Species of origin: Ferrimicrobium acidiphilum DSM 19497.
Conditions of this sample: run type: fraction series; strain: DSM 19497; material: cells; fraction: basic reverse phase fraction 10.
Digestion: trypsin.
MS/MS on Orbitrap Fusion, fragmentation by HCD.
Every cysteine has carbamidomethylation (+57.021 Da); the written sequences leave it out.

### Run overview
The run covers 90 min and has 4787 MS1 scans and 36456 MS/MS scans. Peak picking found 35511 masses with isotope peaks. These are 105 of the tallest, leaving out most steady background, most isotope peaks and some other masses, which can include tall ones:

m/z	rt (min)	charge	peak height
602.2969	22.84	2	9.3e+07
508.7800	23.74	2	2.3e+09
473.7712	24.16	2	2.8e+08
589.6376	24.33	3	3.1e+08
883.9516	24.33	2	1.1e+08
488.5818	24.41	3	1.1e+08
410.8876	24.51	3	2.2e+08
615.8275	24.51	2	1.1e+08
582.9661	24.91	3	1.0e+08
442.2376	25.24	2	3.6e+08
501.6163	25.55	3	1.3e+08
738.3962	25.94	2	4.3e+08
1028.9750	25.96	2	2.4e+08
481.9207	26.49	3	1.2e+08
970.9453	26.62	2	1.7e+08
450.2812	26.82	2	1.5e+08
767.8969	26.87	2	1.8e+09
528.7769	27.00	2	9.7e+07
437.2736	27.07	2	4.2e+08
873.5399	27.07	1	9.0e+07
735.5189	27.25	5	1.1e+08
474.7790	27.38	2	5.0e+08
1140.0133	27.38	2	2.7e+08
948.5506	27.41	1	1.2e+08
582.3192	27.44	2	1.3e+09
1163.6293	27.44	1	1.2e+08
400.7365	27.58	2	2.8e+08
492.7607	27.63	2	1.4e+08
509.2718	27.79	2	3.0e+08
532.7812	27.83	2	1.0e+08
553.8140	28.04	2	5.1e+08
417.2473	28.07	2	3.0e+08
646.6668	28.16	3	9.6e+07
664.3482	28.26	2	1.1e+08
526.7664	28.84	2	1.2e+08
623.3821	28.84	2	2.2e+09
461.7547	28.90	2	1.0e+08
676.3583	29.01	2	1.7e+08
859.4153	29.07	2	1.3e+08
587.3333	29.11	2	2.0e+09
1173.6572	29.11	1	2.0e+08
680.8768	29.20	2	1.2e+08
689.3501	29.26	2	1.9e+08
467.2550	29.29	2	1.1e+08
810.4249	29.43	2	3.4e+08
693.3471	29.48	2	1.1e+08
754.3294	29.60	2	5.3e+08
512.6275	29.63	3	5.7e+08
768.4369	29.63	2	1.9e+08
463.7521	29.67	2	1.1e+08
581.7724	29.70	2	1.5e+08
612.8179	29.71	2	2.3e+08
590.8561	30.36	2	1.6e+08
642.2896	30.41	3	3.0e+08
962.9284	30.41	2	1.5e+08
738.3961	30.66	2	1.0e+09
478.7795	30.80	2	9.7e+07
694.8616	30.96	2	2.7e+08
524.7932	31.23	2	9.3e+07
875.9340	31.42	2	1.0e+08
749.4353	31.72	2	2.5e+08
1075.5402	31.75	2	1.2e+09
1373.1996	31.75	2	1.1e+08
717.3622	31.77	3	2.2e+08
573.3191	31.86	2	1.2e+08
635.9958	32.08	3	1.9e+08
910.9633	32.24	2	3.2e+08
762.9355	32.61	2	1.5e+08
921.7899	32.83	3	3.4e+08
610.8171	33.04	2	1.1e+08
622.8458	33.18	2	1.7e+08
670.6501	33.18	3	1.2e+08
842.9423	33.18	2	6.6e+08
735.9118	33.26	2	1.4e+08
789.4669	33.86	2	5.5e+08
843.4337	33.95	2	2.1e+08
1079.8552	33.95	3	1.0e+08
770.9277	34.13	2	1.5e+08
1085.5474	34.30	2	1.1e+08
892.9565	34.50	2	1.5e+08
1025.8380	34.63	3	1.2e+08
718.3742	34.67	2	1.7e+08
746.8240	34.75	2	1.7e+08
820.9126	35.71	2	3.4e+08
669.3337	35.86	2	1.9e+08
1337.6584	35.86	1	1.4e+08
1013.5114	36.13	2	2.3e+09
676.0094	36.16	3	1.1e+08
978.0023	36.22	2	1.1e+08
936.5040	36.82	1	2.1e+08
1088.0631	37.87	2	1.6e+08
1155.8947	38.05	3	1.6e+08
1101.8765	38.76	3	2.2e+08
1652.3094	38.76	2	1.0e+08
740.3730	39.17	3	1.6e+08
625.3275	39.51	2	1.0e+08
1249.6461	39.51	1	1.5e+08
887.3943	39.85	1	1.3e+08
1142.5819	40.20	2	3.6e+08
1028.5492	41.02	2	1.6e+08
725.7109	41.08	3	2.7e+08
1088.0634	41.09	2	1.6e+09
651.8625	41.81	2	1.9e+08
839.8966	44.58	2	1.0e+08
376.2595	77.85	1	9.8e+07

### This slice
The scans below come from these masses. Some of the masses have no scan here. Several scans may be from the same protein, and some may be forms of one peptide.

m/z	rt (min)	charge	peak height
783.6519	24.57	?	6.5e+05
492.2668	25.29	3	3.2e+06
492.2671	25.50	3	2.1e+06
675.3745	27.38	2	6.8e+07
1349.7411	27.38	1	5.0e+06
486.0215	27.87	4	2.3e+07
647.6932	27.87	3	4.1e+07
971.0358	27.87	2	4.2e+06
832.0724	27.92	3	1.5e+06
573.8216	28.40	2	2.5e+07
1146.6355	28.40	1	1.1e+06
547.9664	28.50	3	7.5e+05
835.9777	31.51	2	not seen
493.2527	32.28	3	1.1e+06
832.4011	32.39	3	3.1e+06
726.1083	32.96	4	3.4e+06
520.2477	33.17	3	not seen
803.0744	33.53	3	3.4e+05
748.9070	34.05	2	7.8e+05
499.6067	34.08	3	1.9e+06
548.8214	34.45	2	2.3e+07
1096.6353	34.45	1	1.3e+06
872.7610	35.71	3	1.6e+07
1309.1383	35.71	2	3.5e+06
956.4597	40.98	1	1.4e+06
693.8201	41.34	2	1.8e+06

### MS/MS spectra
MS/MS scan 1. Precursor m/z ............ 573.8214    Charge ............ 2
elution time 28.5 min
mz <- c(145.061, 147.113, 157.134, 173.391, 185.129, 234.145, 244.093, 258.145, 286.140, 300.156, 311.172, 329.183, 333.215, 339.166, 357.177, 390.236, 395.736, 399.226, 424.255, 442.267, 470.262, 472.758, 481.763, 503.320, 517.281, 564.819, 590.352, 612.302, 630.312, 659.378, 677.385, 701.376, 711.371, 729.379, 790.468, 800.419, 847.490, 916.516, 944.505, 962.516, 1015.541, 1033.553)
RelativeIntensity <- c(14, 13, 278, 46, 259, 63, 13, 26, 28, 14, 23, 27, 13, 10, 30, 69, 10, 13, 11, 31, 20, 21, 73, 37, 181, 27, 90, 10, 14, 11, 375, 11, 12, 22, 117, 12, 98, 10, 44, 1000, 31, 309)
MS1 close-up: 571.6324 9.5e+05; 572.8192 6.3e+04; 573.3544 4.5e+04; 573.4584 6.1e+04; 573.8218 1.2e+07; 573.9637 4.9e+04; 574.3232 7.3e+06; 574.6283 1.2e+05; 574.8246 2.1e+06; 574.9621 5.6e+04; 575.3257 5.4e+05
What it could be:
1) LAN[Deamidated]GLSSLGVSK | 99%
From: Acetate--CoA ligase (acsA2, A0A0D8FRT3)
Fragment assignments: y1 at 147.113, y2 at 234.145, y3 at 333.215, y4 at 390.236, y5 at 503.320, y6 at 590.352, y7 at 677.385, y8 at 790.468, y8^2+ at 395.736, y9 at 847.490, y10 at 962.516, y10^2+ at 481.763, y11 at 1033.553, y11^2+ at 517.281, b2 at 185.129, b3 at 300.156, b4 at 357.177, b5 at 470.262, y7-H2O at 659.378, y10-H2O at 944.505, y10-H2O^2+ at 472.758, y11-H2O at 1015.541, b4-H2O at 339.166, a2 at 157.134, a4 at 329.183, a5 at 442.267, parent-H2O^2+ at 564.819, internal AN[Deamidated]G at 244.093, internal GLS at 258.145, internal N[Deamidated]GL at 286.140

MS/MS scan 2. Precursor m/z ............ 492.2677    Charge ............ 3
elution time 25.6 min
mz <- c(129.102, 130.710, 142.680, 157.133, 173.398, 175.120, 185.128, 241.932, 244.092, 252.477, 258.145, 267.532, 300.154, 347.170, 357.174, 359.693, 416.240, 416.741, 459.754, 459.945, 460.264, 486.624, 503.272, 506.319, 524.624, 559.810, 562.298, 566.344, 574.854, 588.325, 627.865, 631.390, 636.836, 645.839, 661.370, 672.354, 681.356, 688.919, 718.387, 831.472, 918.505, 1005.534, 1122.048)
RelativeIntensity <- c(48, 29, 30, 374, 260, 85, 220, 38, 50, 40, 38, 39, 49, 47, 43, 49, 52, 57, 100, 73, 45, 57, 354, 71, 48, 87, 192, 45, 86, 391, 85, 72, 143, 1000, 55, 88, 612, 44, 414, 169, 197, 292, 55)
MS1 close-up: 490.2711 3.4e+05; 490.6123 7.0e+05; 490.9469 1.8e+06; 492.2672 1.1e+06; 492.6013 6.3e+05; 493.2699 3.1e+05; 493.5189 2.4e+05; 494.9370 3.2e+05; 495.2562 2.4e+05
Compared with scan 1, this peptide measures about 328.15 Da heavier. Shared peaks include scan 1's b2, b3 and b4. Moved by the same mass: that scan's y2 to 562.298 (y5 here), y3 to 661.370 (y6 here), y4 to 718.387 (y7 here), y5 to 831.472 (y8 here), y6 to 918.505 (y9 here).
What it could be:
1) LAN[Deamidated]GLSSLGVSKGDR | 99%
From: Acetate--CoA ligase (acsA2, A0A0D8FRT3)
Fragment assignments: y1 at 175.120, y3 at 347.170, y5 at 562.298, y6 at 661.370, y7 at 718.387, y7^2+ at 359.693, y8 at 831.472, y8^2+ at 416.240, y9 at 918.505, y9^2+ at 459.754, y10 at 1005.534, y10^2+ at 503.272, y11^2+ at 559.810, y12^2+ at 588.325, y13^2+ at 645.839, y14^2+ at 681.356, b2 at 185.128, b3 at 300.154, b4 at 357.174, y13-H2O^2+ at 636.836, y14-H2O^2+ at 672.354, a2 at 157.133, internal AN[Deamidated]G at 244.092, internal GLS at 258.145

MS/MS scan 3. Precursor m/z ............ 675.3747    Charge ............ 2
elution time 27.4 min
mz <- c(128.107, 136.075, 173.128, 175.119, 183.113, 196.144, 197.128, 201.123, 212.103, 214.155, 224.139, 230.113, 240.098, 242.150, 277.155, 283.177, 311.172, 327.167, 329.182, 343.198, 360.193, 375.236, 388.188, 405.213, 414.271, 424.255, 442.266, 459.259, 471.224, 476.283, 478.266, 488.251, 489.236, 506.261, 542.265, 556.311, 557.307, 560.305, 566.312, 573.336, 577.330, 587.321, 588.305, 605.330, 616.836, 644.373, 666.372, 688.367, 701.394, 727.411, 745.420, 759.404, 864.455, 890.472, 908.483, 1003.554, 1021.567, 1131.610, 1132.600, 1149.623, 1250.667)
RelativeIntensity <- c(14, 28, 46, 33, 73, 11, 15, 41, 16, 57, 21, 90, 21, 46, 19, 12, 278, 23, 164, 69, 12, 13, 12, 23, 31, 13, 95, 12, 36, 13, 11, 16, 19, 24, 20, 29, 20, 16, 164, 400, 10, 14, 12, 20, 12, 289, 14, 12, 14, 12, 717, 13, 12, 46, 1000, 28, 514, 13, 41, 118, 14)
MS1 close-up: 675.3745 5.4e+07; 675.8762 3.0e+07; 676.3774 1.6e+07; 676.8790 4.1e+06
What it could be:
1) VTQLYTAPTSIR | 99%
From: Acetate--CoA ligase (acsA2, A0A0D8FRT3)
Fragment assignments: y1 at 175.119, y3 at 375.236, y4 at 476.283, y5 at 573.336, y6 at 644.373, y7 at 745.420, y8 at 908.483, y9 at 1021.567, y10 at 1149.623, y11 at 1250.667, b2 at 201.123, b3 at 329.182, b4 at 442.266, b5 at 605.330, y4-NH3 at 459.259, y5-NH3 at 556.311, y7-H2O at 727.411, y8-H2O at 890.472, y9-H2O at 1003.554, y10-H2O at 1131.610, y10-NH3 at 1132.600, y10-H2O^2+ at 566.312, y11-H2O^2+ at 616.836, b2-H2O at 183.113, b3-H2O at 311.172, b4-H2O at 424.255, b5-H2O at 587.321, b5-NH3 at 588.305, b6-H2O at 688.367, b7-H2O at 759.404, a2 at 173.128, a4 at 414.271, a5 at 577.330, parent-H2O^2+ at 666.372, internal TQ-H2O at 212.103, internal QL-CO at 214.155, internal TQ at 230.113, internal QL at 242.150, internal LY at 277.155, internal TQL at 343.198, internal QLY at 405.213, internal TQLY at 506.261, imm Y at 136.075

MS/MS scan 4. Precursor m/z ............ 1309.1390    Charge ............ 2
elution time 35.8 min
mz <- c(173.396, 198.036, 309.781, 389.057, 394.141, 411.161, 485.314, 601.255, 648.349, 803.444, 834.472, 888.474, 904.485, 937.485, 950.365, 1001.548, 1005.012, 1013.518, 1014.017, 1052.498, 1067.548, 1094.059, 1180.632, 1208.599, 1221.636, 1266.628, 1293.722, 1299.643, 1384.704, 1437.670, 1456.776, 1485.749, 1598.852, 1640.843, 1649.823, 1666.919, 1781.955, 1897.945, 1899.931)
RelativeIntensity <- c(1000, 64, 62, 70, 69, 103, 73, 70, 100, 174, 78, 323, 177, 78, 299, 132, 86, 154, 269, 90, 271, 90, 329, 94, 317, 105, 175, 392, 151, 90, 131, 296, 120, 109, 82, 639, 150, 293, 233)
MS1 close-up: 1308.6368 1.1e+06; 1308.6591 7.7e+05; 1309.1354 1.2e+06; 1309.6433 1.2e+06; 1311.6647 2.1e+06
What it could be:
1) EATETSSEDPLYILYTSGTTGRPK isolated at M+1 | 90%
From: Acetate--CoA ligase (acsA2, A0A0D8FRT3)
Fragment assignments: y8 at 803.444, y9 at 904.485, y10 at 1067.548, y11 at 1180.632, y12 at 1293.722, y13 at 1456.776, y15 at 1666.919, y16 at 1781.955, y22^2+ at 1208.599, b9 at 950.365, b6-H2O at 601.255, parent-H2O^2+ at 1299.643

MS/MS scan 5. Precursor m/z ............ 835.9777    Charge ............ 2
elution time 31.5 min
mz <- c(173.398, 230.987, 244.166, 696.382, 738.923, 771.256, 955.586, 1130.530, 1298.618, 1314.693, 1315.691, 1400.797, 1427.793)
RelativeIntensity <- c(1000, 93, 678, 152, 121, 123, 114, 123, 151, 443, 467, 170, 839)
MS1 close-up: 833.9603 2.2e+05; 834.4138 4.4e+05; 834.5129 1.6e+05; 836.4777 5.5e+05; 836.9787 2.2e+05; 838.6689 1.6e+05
What it could be:
1) IARPASIVFTEELPK | 60%
2) none of these | 40%
From: Acetate--CoA ligase (acsA2, A0A0D8FRT3), if the peptide is right
Fragment assignments: y2 at 244.166, b9 at 955.586, b12 at 1314.693, b13 at 1427.793, b12 13C at 1315.691

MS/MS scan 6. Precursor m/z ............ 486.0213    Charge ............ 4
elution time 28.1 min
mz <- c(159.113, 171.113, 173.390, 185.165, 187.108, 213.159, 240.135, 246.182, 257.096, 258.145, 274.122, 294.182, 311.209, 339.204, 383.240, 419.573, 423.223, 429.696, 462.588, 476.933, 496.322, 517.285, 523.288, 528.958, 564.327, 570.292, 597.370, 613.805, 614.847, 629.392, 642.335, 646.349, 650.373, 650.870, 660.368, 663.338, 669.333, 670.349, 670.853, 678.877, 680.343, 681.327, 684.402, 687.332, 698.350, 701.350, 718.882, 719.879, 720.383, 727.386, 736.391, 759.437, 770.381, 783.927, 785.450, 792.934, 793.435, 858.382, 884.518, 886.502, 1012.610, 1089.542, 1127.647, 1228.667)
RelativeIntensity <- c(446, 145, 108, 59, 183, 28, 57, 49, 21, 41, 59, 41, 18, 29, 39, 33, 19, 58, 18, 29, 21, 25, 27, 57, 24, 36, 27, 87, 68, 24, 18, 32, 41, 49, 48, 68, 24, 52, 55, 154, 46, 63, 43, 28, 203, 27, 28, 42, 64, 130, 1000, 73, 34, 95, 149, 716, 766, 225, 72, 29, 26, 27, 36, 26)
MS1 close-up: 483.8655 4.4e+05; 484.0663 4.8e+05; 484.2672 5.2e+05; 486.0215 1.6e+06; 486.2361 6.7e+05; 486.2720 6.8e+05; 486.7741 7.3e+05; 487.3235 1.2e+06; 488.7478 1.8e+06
What it could be:
1) AVSVIN[Deamidated]GATDKVTSTLHVK | 99%
From: YncE family protein (FEAC_11740, A0A0D8FUT1)
Fragment assignments: y2 at 246.182, y3 at 383.240, y4 at 496.322, y5 at 597.370, y6 at 684.402, y7 at 785.450, y8 at 884.518, y9 at 1012.610, y10 at 1127.647, y10^2+ at 564.327, y11^2+ at 614.847, y12^2+ at 650.373, y13^2+ at 678.877, y14^2+ at 736.391, y15^2+ at 792.934, y15^3+ at 528.958, b2 at 171.113, b3 at 258.145, y14-H2O^2+ at 727.386, y15-H2O^2+ at 783.927, b3-H2O at 240.135, b4-H2O at 339.204, internal VS-CO at 159.113, internal VI-CO at 185.165, internal VS at 187.108, internal VI at 213.159, y12^2+ 13C at 650.870, y15^2+ 13C at 793.435

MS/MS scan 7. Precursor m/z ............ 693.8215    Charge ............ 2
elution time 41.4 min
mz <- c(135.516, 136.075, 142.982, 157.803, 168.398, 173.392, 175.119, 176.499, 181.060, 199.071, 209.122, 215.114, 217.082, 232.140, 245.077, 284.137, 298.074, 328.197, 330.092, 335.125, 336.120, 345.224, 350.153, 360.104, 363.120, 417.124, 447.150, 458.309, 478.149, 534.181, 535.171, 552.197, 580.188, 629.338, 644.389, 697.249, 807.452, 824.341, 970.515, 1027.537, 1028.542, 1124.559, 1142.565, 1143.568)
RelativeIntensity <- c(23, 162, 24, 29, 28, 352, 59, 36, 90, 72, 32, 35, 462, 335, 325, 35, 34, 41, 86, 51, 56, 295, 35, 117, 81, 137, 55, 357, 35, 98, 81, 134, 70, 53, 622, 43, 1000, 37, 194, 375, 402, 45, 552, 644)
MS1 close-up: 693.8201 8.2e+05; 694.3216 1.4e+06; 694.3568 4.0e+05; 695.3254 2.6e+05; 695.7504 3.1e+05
What it could be:
1) DEDGYYWLLGR | 99%
From: Acetate--CoA ligase (acsA2, A0A0D8FRT3)
Fragment assignments: y1 at 175.119, y2 at 232.140, y3 at 345.224, y4 at 458.309, y5 at 644.389, y6 at 807.452, y7 at 970.515, y8 at 1027.537, y9 at 1142.565, b2 at 245.077, b3 at 360.104, b4 at 417.124, b5 at 580.188, y2-NH3 at 215.114, y3-NH3 at 328.197, y9-H2O at 1124.559, a2 at 217.082, a5 at 552.197, internal DGY at 336.120, internal YW at 350.153, imm Y at 136.075, y8 13C at 1028.542, y9 13C at 1143.568

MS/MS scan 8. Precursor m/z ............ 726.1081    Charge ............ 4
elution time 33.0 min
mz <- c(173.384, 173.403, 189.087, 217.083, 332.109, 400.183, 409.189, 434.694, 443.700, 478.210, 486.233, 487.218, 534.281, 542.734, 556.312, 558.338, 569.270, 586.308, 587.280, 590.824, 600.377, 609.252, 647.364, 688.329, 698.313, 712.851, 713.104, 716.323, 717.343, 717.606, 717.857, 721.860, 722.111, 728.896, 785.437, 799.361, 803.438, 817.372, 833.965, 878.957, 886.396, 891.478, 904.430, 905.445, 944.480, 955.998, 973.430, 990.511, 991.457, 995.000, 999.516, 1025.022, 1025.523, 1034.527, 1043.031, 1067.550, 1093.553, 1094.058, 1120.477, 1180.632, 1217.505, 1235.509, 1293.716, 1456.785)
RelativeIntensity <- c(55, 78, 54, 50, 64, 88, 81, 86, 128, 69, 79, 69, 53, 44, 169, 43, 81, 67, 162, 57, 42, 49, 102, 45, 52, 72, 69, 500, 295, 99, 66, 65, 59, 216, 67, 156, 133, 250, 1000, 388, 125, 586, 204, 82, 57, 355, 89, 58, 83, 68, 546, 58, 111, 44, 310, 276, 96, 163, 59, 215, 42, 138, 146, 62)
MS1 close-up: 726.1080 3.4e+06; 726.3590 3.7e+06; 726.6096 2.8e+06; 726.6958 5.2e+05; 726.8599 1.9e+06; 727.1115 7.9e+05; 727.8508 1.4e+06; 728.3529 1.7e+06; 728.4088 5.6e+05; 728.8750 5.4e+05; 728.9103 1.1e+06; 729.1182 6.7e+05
What it could be:
1) EREATETSSEDPLYILYTSGTTGRPK | 99%
From: Acetate--CoA ligase (acsA2, A0A0D8FRT3)
Fragment assignments: y5 at 558.338, y8 at 803.438, y10 at 1067.550, y10^2+ at 534.281, y11 at 1180.632, y11^2+ at 590.824, y12 at 1293.716, y12^2+ at 647.364, y13 at 1456.785, y13^2+ at 728.896, y14^2+ at 785.437, y15^2+ at 833.965, y15^3+ at 556.312, y16^2+ at 891.478, y17^2+ at 955.998, y18^2+ at 999.516, y19^2+ at 1043.031, y20^2+ at 1093.553, b4 at 486.233, b5 at 587.280, b6 at 716.323, b7 at 817.372, b7^2+ at 409.189, b10 at 1120.477, b11 at 1235.509, y18-H2O^2+ at 990.511, y19-NH3^2+ at 1034.527, b5-H2O at 569.270, b6-H2O at 698.313, b7-H2O at 799.361, b7-H2O^2+ at 400.183, b8-H2O at 886.396, b8-H2O^2+ at 443.700, b9-H2O at 973.430, b9-H2O^2+ at 487.218, b11-H2O at 1217.505, b11-H2O^2+ at 609.252, a6 at 688.329, parent-NH3^4+ at 721.860, internal TS at 189.087, internal SE at 217.083, internal SED at 332.109, internal PLYIL at 600.377, parent-NH3^4+ 13C at 722.111, y20^2+ 13C at 1094.058

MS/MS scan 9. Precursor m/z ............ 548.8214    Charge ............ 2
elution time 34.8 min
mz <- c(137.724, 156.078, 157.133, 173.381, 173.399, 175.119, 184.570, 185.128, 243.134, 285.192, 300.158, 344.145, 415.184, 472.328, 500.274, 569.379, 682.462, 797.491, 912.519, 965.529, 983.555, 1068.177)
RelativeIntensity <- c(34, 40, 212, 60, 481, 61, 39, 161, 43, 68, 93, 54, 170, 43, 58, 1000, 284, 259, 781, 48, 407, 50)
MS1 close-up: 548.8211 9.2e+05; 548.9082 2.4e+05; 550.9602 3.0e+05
What it could be:
1) LAN[Deamidated]DLPALIR | 99%
From: AI-2 transport protein TqsA (tqsA, A0A0D8FUB6)
Fragment assignments: y1 at 175.119, y4 at 472.328, y5 at 569.379, y5^2+ at 285.192, y6 at 682.462, y7 at 797.491, y8 at 912.519, y9 at 983.555, b2 at 185.128, b3 at 300.158, b4 at 415.184, a2 at 157.133, internal N[Deamidated]DL at 344.145

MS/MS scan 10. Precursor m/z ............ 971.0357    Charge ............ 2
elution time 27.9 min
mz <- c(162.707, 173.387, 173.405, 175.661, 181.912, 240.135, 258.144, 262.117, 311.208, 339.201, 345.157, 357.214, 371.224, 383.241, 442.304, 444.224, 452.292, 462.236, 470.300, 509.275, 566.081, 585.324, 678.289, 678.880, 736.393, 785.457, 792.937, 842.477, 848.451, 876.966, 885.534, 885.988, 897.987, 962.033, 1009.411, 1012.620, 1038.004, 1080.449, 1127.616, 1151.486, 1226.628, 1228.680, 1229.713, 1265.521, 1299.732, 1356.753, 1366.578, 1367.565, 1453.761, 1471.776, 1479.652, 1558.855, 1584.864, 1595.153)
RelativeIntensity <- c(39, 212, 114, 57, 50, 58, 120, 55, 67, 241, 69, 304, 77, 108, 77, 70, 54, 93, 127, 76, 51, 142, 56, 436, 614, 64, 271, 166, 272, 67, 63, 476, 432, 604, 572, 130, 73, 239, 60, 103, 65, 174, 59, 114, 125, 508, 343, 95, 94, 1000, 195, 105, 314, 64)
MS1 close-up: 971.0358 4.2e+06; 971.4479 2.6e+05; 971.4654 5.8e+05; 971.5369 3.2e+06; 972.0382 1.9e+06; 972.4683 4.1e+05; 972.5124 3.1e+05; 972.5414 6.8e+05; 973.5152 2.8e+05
The same neutral mass as scan 6, at another charge and at about the same time. Shared peaks include scan 6's b3, y3, y7, y9, y13^2+, y14^2+ and y15^2+.
What it could be:
1) AVSVIN[Deamidated]GATDKVTSTLHVK | 99%
From: YncE family protein (FEAC_11740, A0A0D8FUT1)
Fragment assignments: y3 at 383.241, y7 at 785.457, y9 at 1012.620, y11 at 1228.680, y12 at 1299.732, y13 at 1356.753, y13^2+ at 678.880, y14 at 1471.776, y14^2+ at 736.393, y15 at 1584.864, y15^2+ at 792.937, y16^2+ at 842.477, y17^2+ at 885.988, b3 at 258.144, b4 at 357.214, b5 at 470.300, b6 at 585.324, b16 at 1558.855, b17^2+ at 848.451, b18^2+ at 897.987, y14-H2O at 1453.761, b3-H2O at 240.135, b4-H2O at 339.201, b5-H2O at 452.292, a5 at 442.304, parent-H2O^2+ at 962.033

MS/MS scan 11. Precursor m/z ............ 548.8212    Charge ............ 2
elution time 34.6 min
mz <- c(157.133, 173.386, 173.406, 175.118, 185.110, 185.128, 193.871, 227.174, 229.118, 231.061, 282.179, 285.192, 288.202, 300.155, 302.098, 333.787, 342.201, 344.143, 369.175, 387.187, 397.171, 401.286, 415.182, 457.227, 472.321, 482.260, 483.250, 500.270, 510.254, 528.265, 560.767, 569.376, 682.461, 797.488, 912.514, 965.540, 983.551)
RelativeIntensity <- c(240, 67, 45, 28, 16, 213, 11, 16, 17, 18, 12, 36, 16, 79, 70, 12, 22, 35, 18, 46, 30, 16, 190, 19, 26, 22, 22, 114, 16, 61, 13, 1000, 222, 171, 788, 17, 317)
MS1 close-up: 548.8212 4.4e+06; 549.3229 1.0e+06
The same precursor as scan 9 and at about the same time. Shared peaks include that scan's y1, y4, y5, y5^2+, y6, y7, y8 and y9.
What it could be:
1) LAN[Deamidated]DLPALIR | 99%
From: AI-2 transport protein TqsA (tqsA, A0A0D8FUB6)
Fragment assignments: y1 at 175.118, y2 at 288.202, y3 at 401.286, y4 at 472.321, y5 at 569.376, y5^2+ at 285.192, y6 at 682.461, y7 at 797.488, y8 at 912.514, y9 at 983.551, b2 at 185.128, b3 at 300.155, b4 at 415.182, b5 at 528.265, y9-H2O at 965.540, b4-H2O at 397.171, b5-H2O at 510.254, a2 at 157.133, a4 at 387.187, a5 at 500.270, internal LI at 227.174, internal DL at 229.118, internal N[Deamidated]D at 231.061, internal LPA at 282.179, internal AN[Deamidated]D at 302.098, internal N[Deamidated]DL at 344.143

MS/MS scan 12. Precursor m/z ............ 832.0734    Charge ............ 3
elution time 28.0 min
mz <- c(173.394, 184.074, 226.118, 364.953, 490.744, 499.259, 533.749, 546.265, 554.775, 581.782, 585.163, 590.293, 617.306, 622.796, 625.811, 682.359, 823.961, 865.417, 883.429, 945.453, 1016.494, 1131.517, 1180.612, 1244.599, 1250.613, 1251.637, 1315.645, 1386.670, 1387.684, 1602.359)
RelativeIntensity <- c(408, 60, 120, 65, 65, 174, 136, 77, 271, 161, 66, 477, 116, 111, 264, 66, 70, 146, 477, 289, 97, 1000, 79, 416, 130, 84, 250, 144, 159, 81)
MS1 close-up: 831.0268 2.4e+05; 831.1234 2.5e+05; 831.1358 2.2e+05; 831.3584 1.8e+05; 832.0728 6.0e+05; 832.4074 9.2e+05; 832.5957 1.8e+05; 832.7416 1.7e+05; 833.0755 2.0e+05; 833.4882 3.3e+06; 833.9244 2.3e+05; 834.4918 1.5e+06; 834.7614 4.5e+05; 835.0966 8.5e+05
What it could be:
1) RGYTTEQVLSDLEQREPESEK | 60%
2) none of these | 40%
From: Phosphoribulokinase (prk, A0A0D8FVP7), if the peptide is right
Fragment assignments: y9 at 1131.517, y10 at 1244.599, b11 at 1250.613, b11^2+ at 625.811, b12^2+ at 682.359, b11-NH3^2+ at 617.306

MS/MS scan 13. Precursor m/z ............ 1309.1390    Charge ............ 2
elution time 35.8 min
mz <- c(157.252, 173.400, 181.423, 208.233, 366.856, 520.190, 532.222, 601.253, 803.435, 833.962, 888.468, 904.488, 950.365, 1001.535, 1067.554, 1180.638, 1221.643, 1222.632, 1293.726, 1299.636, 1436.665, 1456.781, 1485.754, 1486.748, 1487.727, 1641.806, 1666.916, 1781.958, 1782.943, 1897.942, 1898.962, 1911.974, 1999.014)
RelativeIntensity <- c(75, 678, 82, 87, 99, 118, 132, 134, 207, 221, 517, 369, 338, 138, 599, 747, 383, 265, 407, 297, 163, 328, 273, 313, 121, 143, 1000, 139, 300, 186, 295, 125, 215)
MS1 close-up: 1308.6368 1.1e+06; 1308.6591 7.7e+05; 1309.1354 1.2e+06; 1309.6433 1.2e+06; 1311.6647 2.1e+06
What it could be:
1) EATETSSEDPLYILYTSGTTGRPK isolated at M+1 | 90%
From: Acetate--CoA ligase (acsA2, A0A0D8FRT3)
Fragment assignments: y8 at 803.435, y9 at 904.488, y10 at 1067.554, y11 at 1180.638, y12 at 1293.726, y13 at 1456.781, y15 at 1666.916, y15^2+ at 833.962, y16 at 1781.958, b5 at 532.222, b9 at 950.365, b13 at 1436.665, b6-H2O at 601.253, parent-H2O^2+ at 1299.636

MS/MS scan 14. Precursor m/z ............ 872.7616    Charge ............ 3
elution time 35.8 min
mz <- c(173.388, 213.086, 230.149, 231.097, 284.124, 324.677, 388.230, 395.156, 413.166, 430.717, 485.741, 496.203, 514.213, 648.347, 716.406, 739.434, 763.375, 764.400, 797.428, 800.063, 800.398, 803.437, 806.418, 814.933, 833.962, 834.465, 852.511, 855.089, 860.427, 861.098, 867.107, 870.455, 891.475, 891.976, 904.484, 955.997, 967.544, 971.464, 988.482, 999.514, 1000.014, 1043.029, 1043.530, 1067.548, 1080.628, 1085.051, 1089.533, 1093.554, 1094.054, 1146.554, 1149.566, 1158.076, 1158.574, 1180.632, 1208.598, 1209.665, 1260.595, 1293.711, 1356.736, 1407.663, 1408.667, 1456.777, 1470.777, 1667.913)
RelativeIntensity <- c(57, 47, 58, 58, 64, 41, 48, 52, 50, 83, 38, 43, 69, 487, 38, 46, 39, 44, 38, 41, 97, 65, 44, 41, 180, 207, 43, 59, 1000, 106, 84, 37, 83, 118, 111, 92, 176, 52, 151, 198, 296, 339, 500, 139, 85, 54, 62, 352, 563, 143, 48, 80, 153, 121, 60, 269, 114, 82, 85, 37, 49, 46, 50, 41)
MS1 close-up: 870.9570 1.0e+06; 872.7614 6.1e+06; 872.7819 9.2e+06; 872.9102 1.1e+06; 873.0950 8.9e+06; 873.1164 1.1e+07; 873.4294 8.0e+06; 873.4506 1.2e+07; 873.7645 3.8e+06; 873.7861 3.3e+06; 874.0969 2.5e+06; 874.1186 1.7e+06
Compared with scan 8, the neutral mass is about 285.14 Da lighter. Shared peaks include scan 8's y12, y13, y15^2+, y16^2+, y17^2+, y18^2+, y19^2+ and y20^2+.
What it could be:
1) EATETSSEDPLYILYTSGTTGRPK | 99%
From: Acetate--CoA ligase (acsA2, A0A0D8FRT3)
Fragment assignments: y7 at 716.406, y8 at 803.437, y9 at 904.484, y10 at 1067.548, y11 at 1180.632, y12 at 1293.711, y13 at 1456.777, y15^2+ at 833.962, y16^2+ at 891.475, y17^2+ at 955.997, y18^2+ at 999.514, y19^2+ at 1043.029, y20^2+ at 1093.554, y21^2+ at 1158.076, y22^2+ at 1208.598, y21-NH3^2+ at 1149.566, b3-H2O at 284.124, b4-H2O at 413.166, b5-H2O at 514.213, y15^2+ 13C at 834.465, y16^2+ 13C at 891.976, y18^2+ 13C at 1000.014, y19^2+ 13C at 1043.530, y20^2+ 13C at 1094.054, y21^2+ 13C at 1158.574
Another precursor seems to contribute: GITKPIELDLEFNGTQPDPYGGVR (3+, m/z 872.78): y4 at 388.230, y6 at 648.347, b7 at 739.434, y7 at 763.375, y8 at 860.427, b9 at 967.544, y9 at 988.482, b10 at 1080.628, y10 at 1089.533, y11 at 1146.554, y12 at 1260.595, b12 at 1356.736, y13 at 1407.663, b13 at 1470.777

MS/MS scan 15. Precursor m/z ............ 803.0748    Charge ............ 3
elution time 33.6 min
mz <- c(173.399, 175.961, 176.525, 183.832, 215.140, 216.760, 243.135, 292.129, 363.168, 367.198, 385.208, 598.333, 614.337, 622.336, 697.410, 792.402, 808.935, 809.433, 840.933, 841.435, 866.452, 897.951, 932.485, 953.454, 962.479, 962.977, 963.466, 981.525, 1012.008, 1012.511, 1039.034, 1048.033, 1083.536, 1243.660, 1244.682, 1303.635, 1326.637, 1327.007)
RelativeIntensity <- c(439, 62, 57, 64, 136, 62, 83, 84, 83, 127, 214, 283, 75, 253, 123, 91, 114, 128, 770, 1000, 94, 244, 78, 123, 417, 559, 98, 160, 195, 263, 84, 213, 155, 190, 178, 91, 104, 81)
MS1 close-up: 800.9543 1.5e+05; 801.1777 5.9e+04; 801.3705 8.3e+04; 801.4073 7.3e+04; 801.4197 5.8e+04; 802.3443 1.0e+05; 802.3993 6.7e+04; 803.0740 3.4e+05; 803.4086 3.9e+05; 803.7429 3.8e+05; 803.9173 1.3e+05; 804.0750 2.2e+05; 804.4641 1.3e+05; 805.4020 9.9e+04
What it could be:
1) ELAAVENPGGELM[Oxidation]VHFVPGPATR | 90%
From: Multifunctional fusion protein (miaA, A0A0D8FYH2)
Fragment assignments: y6 at 598.333, y7 at 697.410, y9 at 981.525, y15^2+ at 792.402, y16^2+ at 840.933, y17^2+ at 897.951, y18^2+ at 962.479, y19^2+ at 1012.008, b2 at 243.135, b4 at 385.208, y16-CH4SO^2+ at 808.935, y18-H2O^2+ at 953.454, b4-H2O at 367.198, a2 at 215.140, y16-CH4SO^2+ 13C at 809.433, y16^2+ 13C at 841.435, y18^2+ 13C at 962.977, y19^2+ 13C at 1012.511

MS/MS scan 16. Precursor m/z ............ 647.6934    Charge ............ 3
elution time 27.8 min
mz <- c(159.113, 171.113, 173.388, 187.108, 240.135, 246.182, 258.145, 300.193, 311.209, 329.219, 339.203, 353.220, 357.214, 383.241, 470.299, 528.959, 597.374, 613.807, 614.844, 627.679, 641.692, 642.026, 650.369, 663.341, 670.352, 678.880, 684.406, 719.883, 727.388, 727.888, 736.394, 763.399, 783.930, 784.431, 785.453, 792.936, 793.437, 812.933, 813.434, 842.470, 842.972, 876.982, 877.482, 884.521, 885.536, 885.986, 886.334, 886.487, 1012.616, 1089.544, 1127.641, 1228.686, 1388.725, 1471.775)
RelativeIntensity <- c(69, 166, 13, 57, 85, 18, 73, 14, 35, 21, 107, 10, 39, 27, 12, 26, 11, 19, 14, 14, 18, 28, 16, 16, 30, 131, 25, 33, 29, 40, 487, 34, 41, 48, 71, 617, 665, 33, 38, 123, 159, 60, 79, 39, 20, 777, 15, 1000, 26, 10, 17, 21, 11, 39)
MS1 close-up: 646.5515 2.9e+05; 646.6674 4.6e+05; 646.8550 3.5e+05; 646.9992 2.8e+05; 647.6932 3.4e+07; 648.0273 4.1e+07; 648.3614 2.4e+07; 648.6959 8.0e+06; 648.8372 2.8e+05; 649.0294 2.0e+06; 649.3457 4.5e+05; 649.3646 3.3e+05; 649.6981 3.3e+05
The same neutral mass as scan 10, in a different charge state and at about the same time. Shared peaks include scan 10's y9, y11, y13^2+, y14, y14^2+, y15^2+, y16^2+ and y17^2+.
What it could be:
1) AVSVIN[Deamidated]GATDKVTSTLHVK | 99%
From: YncE family protein (FEAC_11740, A0A0D8FUT1)
Fragment assignments: y2 at 246.182, y3 at 383.241, y5 at 597.374, y6 at 684.406, y7 at 785.453, y8 at 884.521, y9 at 1012.616, y10 at 1127.641, y11 at 1228.686, y11^2+ at 614.844, y12^2+ at 650.369, y13^2+ at 678.880, y14 at 1471.775, y14^2+ at 736.394, y15^2+ at 792.936, y16^2+ at 842.470, y17^2+ at 885.986, b2 at 171.113, b3 at 258.145, b4 at 357.214, b5 at 470.299, y14-H2O^2+ at 727.388, y15-H2O^2+ at 783.930, y17-H2O^2+ at 876.982, b3-H2O at 240.135, b4-H2O at 339.203, a4 at 329.219, parent-H2O^3+ at 641.692, parent-NH3^3+ at 642.026, internal VS-CO at 159.113, internal VS at 187.108, internal SVI at 300.193, y14-H2O^2+ 13C at 727.888, y15-H2O^2+ 13C at 784.431, y15^2+ 13C at 793.437, y16^2+ 13C at 842.972, y17-H2O^2+ 13C at 877.482, y17^2+ 13C at 886.487

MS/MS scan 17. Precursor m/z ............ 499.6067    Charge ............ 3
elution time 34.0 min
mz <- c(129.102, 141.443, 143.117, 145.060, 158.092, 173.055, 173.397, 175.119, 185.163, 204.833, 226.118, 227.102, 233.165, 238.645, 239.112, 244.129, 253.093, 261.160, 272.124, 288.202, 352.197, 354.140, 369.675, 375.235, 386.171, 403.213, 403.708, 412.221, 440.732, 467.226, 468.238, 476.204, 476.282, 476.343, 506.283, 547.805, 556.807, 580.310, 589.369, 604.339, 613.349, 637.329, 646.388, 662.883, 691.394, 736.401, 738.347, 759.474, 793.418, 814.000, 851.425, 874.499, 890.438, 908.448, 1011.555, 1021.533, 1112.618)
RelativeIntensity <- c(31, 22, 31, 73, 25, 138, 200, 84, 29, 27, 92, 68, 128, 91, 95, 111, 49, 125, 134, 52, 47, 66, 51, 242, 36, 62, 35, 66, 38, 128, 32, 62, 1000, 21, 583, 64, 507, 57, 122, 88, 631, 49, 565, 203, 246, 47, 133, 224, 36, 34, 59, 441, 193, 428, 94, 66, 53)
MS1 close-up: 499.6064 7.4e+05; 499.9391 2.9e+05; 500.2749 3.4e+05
What it could be:
1) N[Deamidated]GVLTHDLGITSLR | 99%
From: Putative aliphatic sulfonates transport permease protein SsuC (ssuC, A0A0D8FUH1)
Fragment assignments: y1 at 175.119, y2 at 288.202, y3 at 375.235, y4 at 476.282, y4^2+ at 238.645, y5 at 589.369, y6 at 646.388, y7 at 759.474, y8 at 874.499, y9 at 1011.555, y9^2+ at 506.283, y10^2+ at 556.807, y11^2+ at 613.349, y12^2+ at 662.883, y13^2+ at 691.394, b2 at 173.055, b3 at 272.124, b7 at 738.347, b7^2+ at 369.675, b8 at 851.425, b9 at 908.448, b10 at 1021.533, y1-NH3 at 158.092, y10-H2O^2+ at 547.805, y11-H2O^2+ at 604.339, b9-H2O at 890.438, a2 at 145.060, a3 at 244.129, internal TH at 239.112, internal HD at 253.093, internal LTH at 352.197, internal THD at 354.140, internal LTHD at 467.226

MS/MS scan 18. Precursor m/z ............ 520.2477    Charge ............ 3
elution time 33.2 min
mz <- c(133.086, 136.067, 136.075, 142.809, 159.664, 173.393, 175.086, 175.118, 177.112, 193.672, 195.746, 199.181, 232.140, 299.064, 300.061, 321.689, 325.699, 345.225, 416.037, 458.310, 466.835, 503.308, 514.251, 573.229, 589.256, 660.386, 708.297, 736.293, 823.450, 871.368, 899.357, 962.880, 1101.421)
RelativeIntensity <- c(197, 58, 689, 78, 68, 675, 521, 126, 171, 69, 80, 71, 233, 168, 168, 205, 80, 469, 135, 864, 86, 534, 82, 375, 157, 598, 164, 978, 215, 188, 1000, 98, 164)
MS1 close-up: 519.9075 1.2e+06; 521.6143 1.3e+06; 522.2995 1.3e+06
Against scan 7, this peptide measures about 172.09 Da heavier. Recurring here: that scan's y1, y2, y3 and y4.
What it could be:
1) RDEDGYYW[Oxidation]LLGR | 90%
From: Acetate--CoA ligase (acsA2, A0A0D8FRT3)
Fragment assignments: y1 at 175.118, y2 at 232.140, y3 at 345.225, y4 at 458.310, y5 at 660.386, y6 at 823.450, b5 at 573.229, b6 at 736.293, b7 at 899.357, a6 at 708.297, parent-H2O^3+ at 514.251, imm Y at 136.075

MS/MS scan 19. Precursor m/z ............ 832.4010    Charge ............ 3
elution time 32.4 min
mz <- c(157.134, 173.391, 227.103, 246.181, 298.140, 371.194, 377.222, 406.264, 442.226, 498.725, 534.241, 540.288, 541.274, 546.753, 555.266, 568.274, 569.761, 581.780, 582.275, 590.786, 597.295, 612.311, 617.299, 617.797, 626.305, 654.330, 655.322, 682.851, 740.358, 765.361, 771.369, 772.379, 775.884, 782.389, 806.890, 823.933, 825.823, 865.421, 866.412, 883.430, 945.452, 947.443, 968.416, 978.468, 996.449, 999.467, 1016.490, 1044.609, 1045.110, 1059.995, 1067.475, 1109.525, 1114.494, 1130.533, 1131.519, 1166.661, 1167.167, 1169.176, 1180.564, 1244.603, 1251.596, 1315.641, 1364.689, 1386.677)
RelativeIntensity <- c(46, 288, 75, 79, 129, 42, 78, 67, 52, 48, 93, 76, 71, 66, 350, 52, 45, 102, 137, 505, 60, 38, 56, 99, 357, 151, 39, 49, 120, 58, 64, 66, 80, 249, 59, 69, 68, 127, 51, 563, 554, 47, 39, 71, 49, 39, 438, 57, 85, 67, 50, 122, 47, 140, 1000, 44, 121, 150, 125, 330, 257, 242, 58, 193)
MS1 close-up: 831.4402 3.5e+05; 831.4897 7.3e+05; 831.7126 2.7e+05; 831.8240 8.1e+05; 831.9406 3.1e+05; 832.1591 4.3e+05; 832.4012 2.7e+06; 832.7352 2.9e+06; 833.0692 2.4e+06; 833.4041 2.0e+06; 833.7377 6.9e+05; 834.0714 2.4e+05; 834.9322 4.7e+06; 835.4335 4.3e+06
What it could be: unidentified

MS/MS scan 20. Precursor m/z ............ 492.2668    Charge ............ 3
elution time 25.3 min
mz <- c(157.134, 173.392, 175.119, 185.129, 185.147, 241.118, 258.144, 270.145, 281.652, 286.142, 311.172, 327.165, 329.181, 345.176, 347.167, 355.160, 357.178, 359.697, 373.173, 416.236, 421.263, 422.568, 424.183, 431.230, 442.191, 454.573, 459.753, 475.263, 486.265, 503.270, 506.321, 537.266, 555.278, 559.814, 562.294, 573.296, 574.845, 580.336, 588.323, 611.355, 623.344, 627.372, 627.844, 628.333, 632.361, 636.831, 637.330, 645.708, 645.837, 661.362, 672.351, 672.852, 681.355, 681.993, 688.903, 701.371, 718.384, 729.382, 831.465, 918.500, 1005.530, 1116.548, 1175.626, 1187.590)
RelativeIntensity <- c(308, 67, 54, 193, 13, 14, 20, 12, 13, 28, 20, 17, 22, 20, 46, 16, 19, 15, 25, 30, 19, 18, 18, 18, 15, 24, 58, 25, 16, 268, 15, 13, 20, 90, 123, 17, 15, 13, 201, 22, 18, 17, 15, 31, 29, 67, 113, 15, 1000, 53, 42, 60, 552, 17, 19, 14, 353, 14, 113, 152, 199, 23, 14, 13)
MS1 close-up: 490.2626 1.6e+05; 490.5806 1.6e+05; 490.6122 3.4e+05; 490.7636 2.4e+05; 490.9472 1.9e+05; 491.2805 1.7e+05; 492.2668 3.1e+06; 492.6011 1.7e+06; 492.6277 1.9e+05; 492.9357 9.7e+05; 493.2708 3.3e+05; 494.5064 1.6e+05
Same precursor as scan 2 and at about the same time. Recurring here: scan 2's y9, y9^2+, y10, y10^2+, y11^2+, y12^2+, y13^2+ and y14^2+.
What it could be:
1) LAN[Deamidated]GLSSLGVSKGDR | 99%
From: Acetate--CoA ligase (acsA2, A0A0D8FRT3)
Fragment assignments: y1 at 175.119, y3 at 347.167, y4 at 475.263, y5 at 562.294, y5^2+ at 281.652, y6 at 661.362, y7 at 718.384, y7^2+ at 359.697, y8 at 831.465, y8^2+ at 416.236, y9 at 918.500, y9^2+ at 459.753, y10 at 1005.530, y10^2+ at 503.270, y11^2+ at 559.814, y12^2+ at 588.323, y13^2+ at 645.837, y14^2+ at 681.355, y14^3+ at 454.573, b2 at 185.129, b4 at 357.178, y13-H2O^2+ at 636.831, y14-H2O^2+ at 672.351, a2 at 157.134, a4 at 329.181, parent-H2O^3+ at 486.265, internal GLS at 258.144, internal N[Deamidated]GL at 286.142, internal GLSS at 345.176, internal N[Deamidated]GLS at 373.173, y14-H2O^2+ 13C at 672.852

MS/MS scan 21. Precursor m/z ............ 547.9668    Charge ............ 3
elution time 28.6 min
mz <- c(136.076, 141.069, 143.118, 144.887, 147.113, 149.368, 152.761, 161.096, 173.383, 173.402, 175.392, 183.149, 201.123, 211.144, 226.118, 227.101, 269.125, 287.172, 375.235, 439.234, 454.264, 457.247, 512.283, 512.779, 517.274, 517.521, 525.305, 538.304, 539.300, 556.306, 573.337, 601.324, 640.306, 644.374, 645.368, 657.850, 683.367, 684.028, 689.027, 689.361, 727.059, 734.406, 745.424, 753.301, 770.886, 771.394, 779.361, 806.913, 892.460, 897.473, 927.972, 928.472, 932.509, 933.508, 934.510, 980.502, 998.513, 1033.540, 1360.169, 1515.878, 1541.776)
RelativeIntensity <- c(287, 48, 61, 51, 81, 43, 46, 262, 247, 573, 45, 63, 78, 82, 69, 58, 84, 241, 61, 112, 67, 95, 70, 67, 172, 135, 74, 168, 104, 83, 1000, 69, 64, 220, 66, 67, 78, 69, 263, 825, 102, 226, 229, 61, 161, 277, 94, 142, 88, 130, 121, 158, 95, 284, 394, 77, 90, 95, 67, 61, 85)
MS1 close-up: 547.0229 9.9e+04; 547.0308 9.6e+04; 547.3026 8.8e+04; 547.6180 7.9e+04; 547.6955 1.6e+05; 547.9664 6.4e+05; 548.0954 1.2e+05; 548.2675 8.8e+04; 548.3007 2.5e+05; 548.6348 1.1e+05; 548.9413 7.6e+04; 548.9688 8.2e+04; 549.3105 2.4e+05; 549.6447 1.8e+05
Against scan 3, the neutral mass is about 292.14 Da heavier. Recurring here: that scan's y3, y5, y6 and y7. Shifted by that mass: that scan's b4 to 734.406 (b6 here), b5 to 897.473 (b7 here).
What it could be:
1) YKVTQ[Deamidated]LYTAPTSIR | 85%
2) none of these | 15%
From: Acetate--CoA ligase (acsA2, A0A0D8FRT3)
Fragment assignments: y3 at 375.235, y5 at 573.337, y5^2+ at 287.172, y6 at 644.374, y7 at 745.424, b6 at 734.406, b7 at 897.473, b8 at 998.513, y5-NH3 at 556.306, b8-H2O at 980.502, imm Y at 136.076

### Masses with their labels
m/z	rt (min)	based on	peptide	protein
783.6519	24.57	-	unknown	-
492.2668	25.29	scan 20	LAN[Deamidated]GLSSLGVSKGDR	acsA2
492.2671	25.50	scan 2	LAN[Deamidated]GLSSLGVSKGDR	acsA2
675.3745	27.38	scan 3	VTQLYTAPTSIR	acsA2
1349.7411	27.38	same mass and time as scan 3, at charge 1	VTQLYTAPTSIR	acsA2
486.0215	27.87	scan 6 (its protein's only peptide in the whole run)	AVSVIN[Deamidated]GATDKVTSTLHVK	YncE family protein (A0A0D8FUT1) (rests on one peptide)
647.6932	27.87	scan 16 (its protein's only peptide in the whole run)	AVSVIN[Deamidated]GATDKVTSTLHVK	YncE family protein (A0A0D8FUT1) (rests on one peptide)
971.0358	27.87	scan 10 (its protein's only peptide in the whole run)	AVSVIN[Deamidated]GATDKVTSTLHVK	YncE family protein (A0A0D8FUT1) (rests on one peptide)
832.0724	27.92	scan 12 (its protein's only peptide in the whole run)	RGYTTEQVLSDLEQREPESEK (uncertain)	prk, if the peptide is right (rests on one peptide)
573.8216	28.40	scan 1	LAN[Deamidated]GLSSLGVSK	acsA2
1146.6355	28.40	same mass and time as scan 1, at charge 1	LAN[Deamidated]GLSSLGVSK	acsA2
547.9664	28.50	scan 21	YKVTQ[Deamidated]LYTAPTSIR	acsA2
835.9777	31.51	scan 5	IARPASIVFTEELPK (uncertain)	acsA2, if the peptide is right
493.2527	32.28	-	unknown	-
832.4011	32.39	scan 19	unknown	-
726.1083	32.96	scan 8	EREATETSSEDPLYILYTSGTTGRPK	acsA2
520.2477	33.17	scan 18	RDEDGYYW[Oxidation]LLGR	acsA2
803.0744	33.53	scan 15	ELAAVENPGGELM[Oxidation]VHFVPGPATR	miaA
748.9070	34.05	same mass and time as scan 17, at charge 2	N[Deamidated]GVLTHDLGITSLR	ssuC
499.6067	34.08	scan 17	N[Deamidated]GVLTHDLGITSLR	ssuC
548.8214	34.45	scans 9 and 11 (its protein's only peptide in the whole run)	LAN[Deamidated]DLPALIR	tqsA (rests on one peptide)
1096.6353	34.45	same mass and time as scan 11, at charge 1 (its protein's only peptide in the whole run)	LAN[Deamidated]DLPALIR	tqsA (rests on one peptide)
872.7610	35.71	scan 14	EATETSSEDPLYILYTSGTTGRPK	acsA2
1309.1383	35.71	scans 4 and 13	EATETSSEDPLYILYTSGTTGRPK isolated at M+1	acsA2
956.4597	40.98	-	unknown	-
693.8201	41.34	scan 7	DEDGYYWLLGR	acsA2

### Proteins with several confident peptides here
- Scans 1, 2, 3, 4, 7, 8, 13, 14, 18, 20 and 21: 8 peptides of Acetate--CoA ligase (acsA2, A0A0D8FRT3). These scans cover residues 123-137, 248-273, 350-363 and 511-522 of its 659 residues. Scan 5 may belong here too.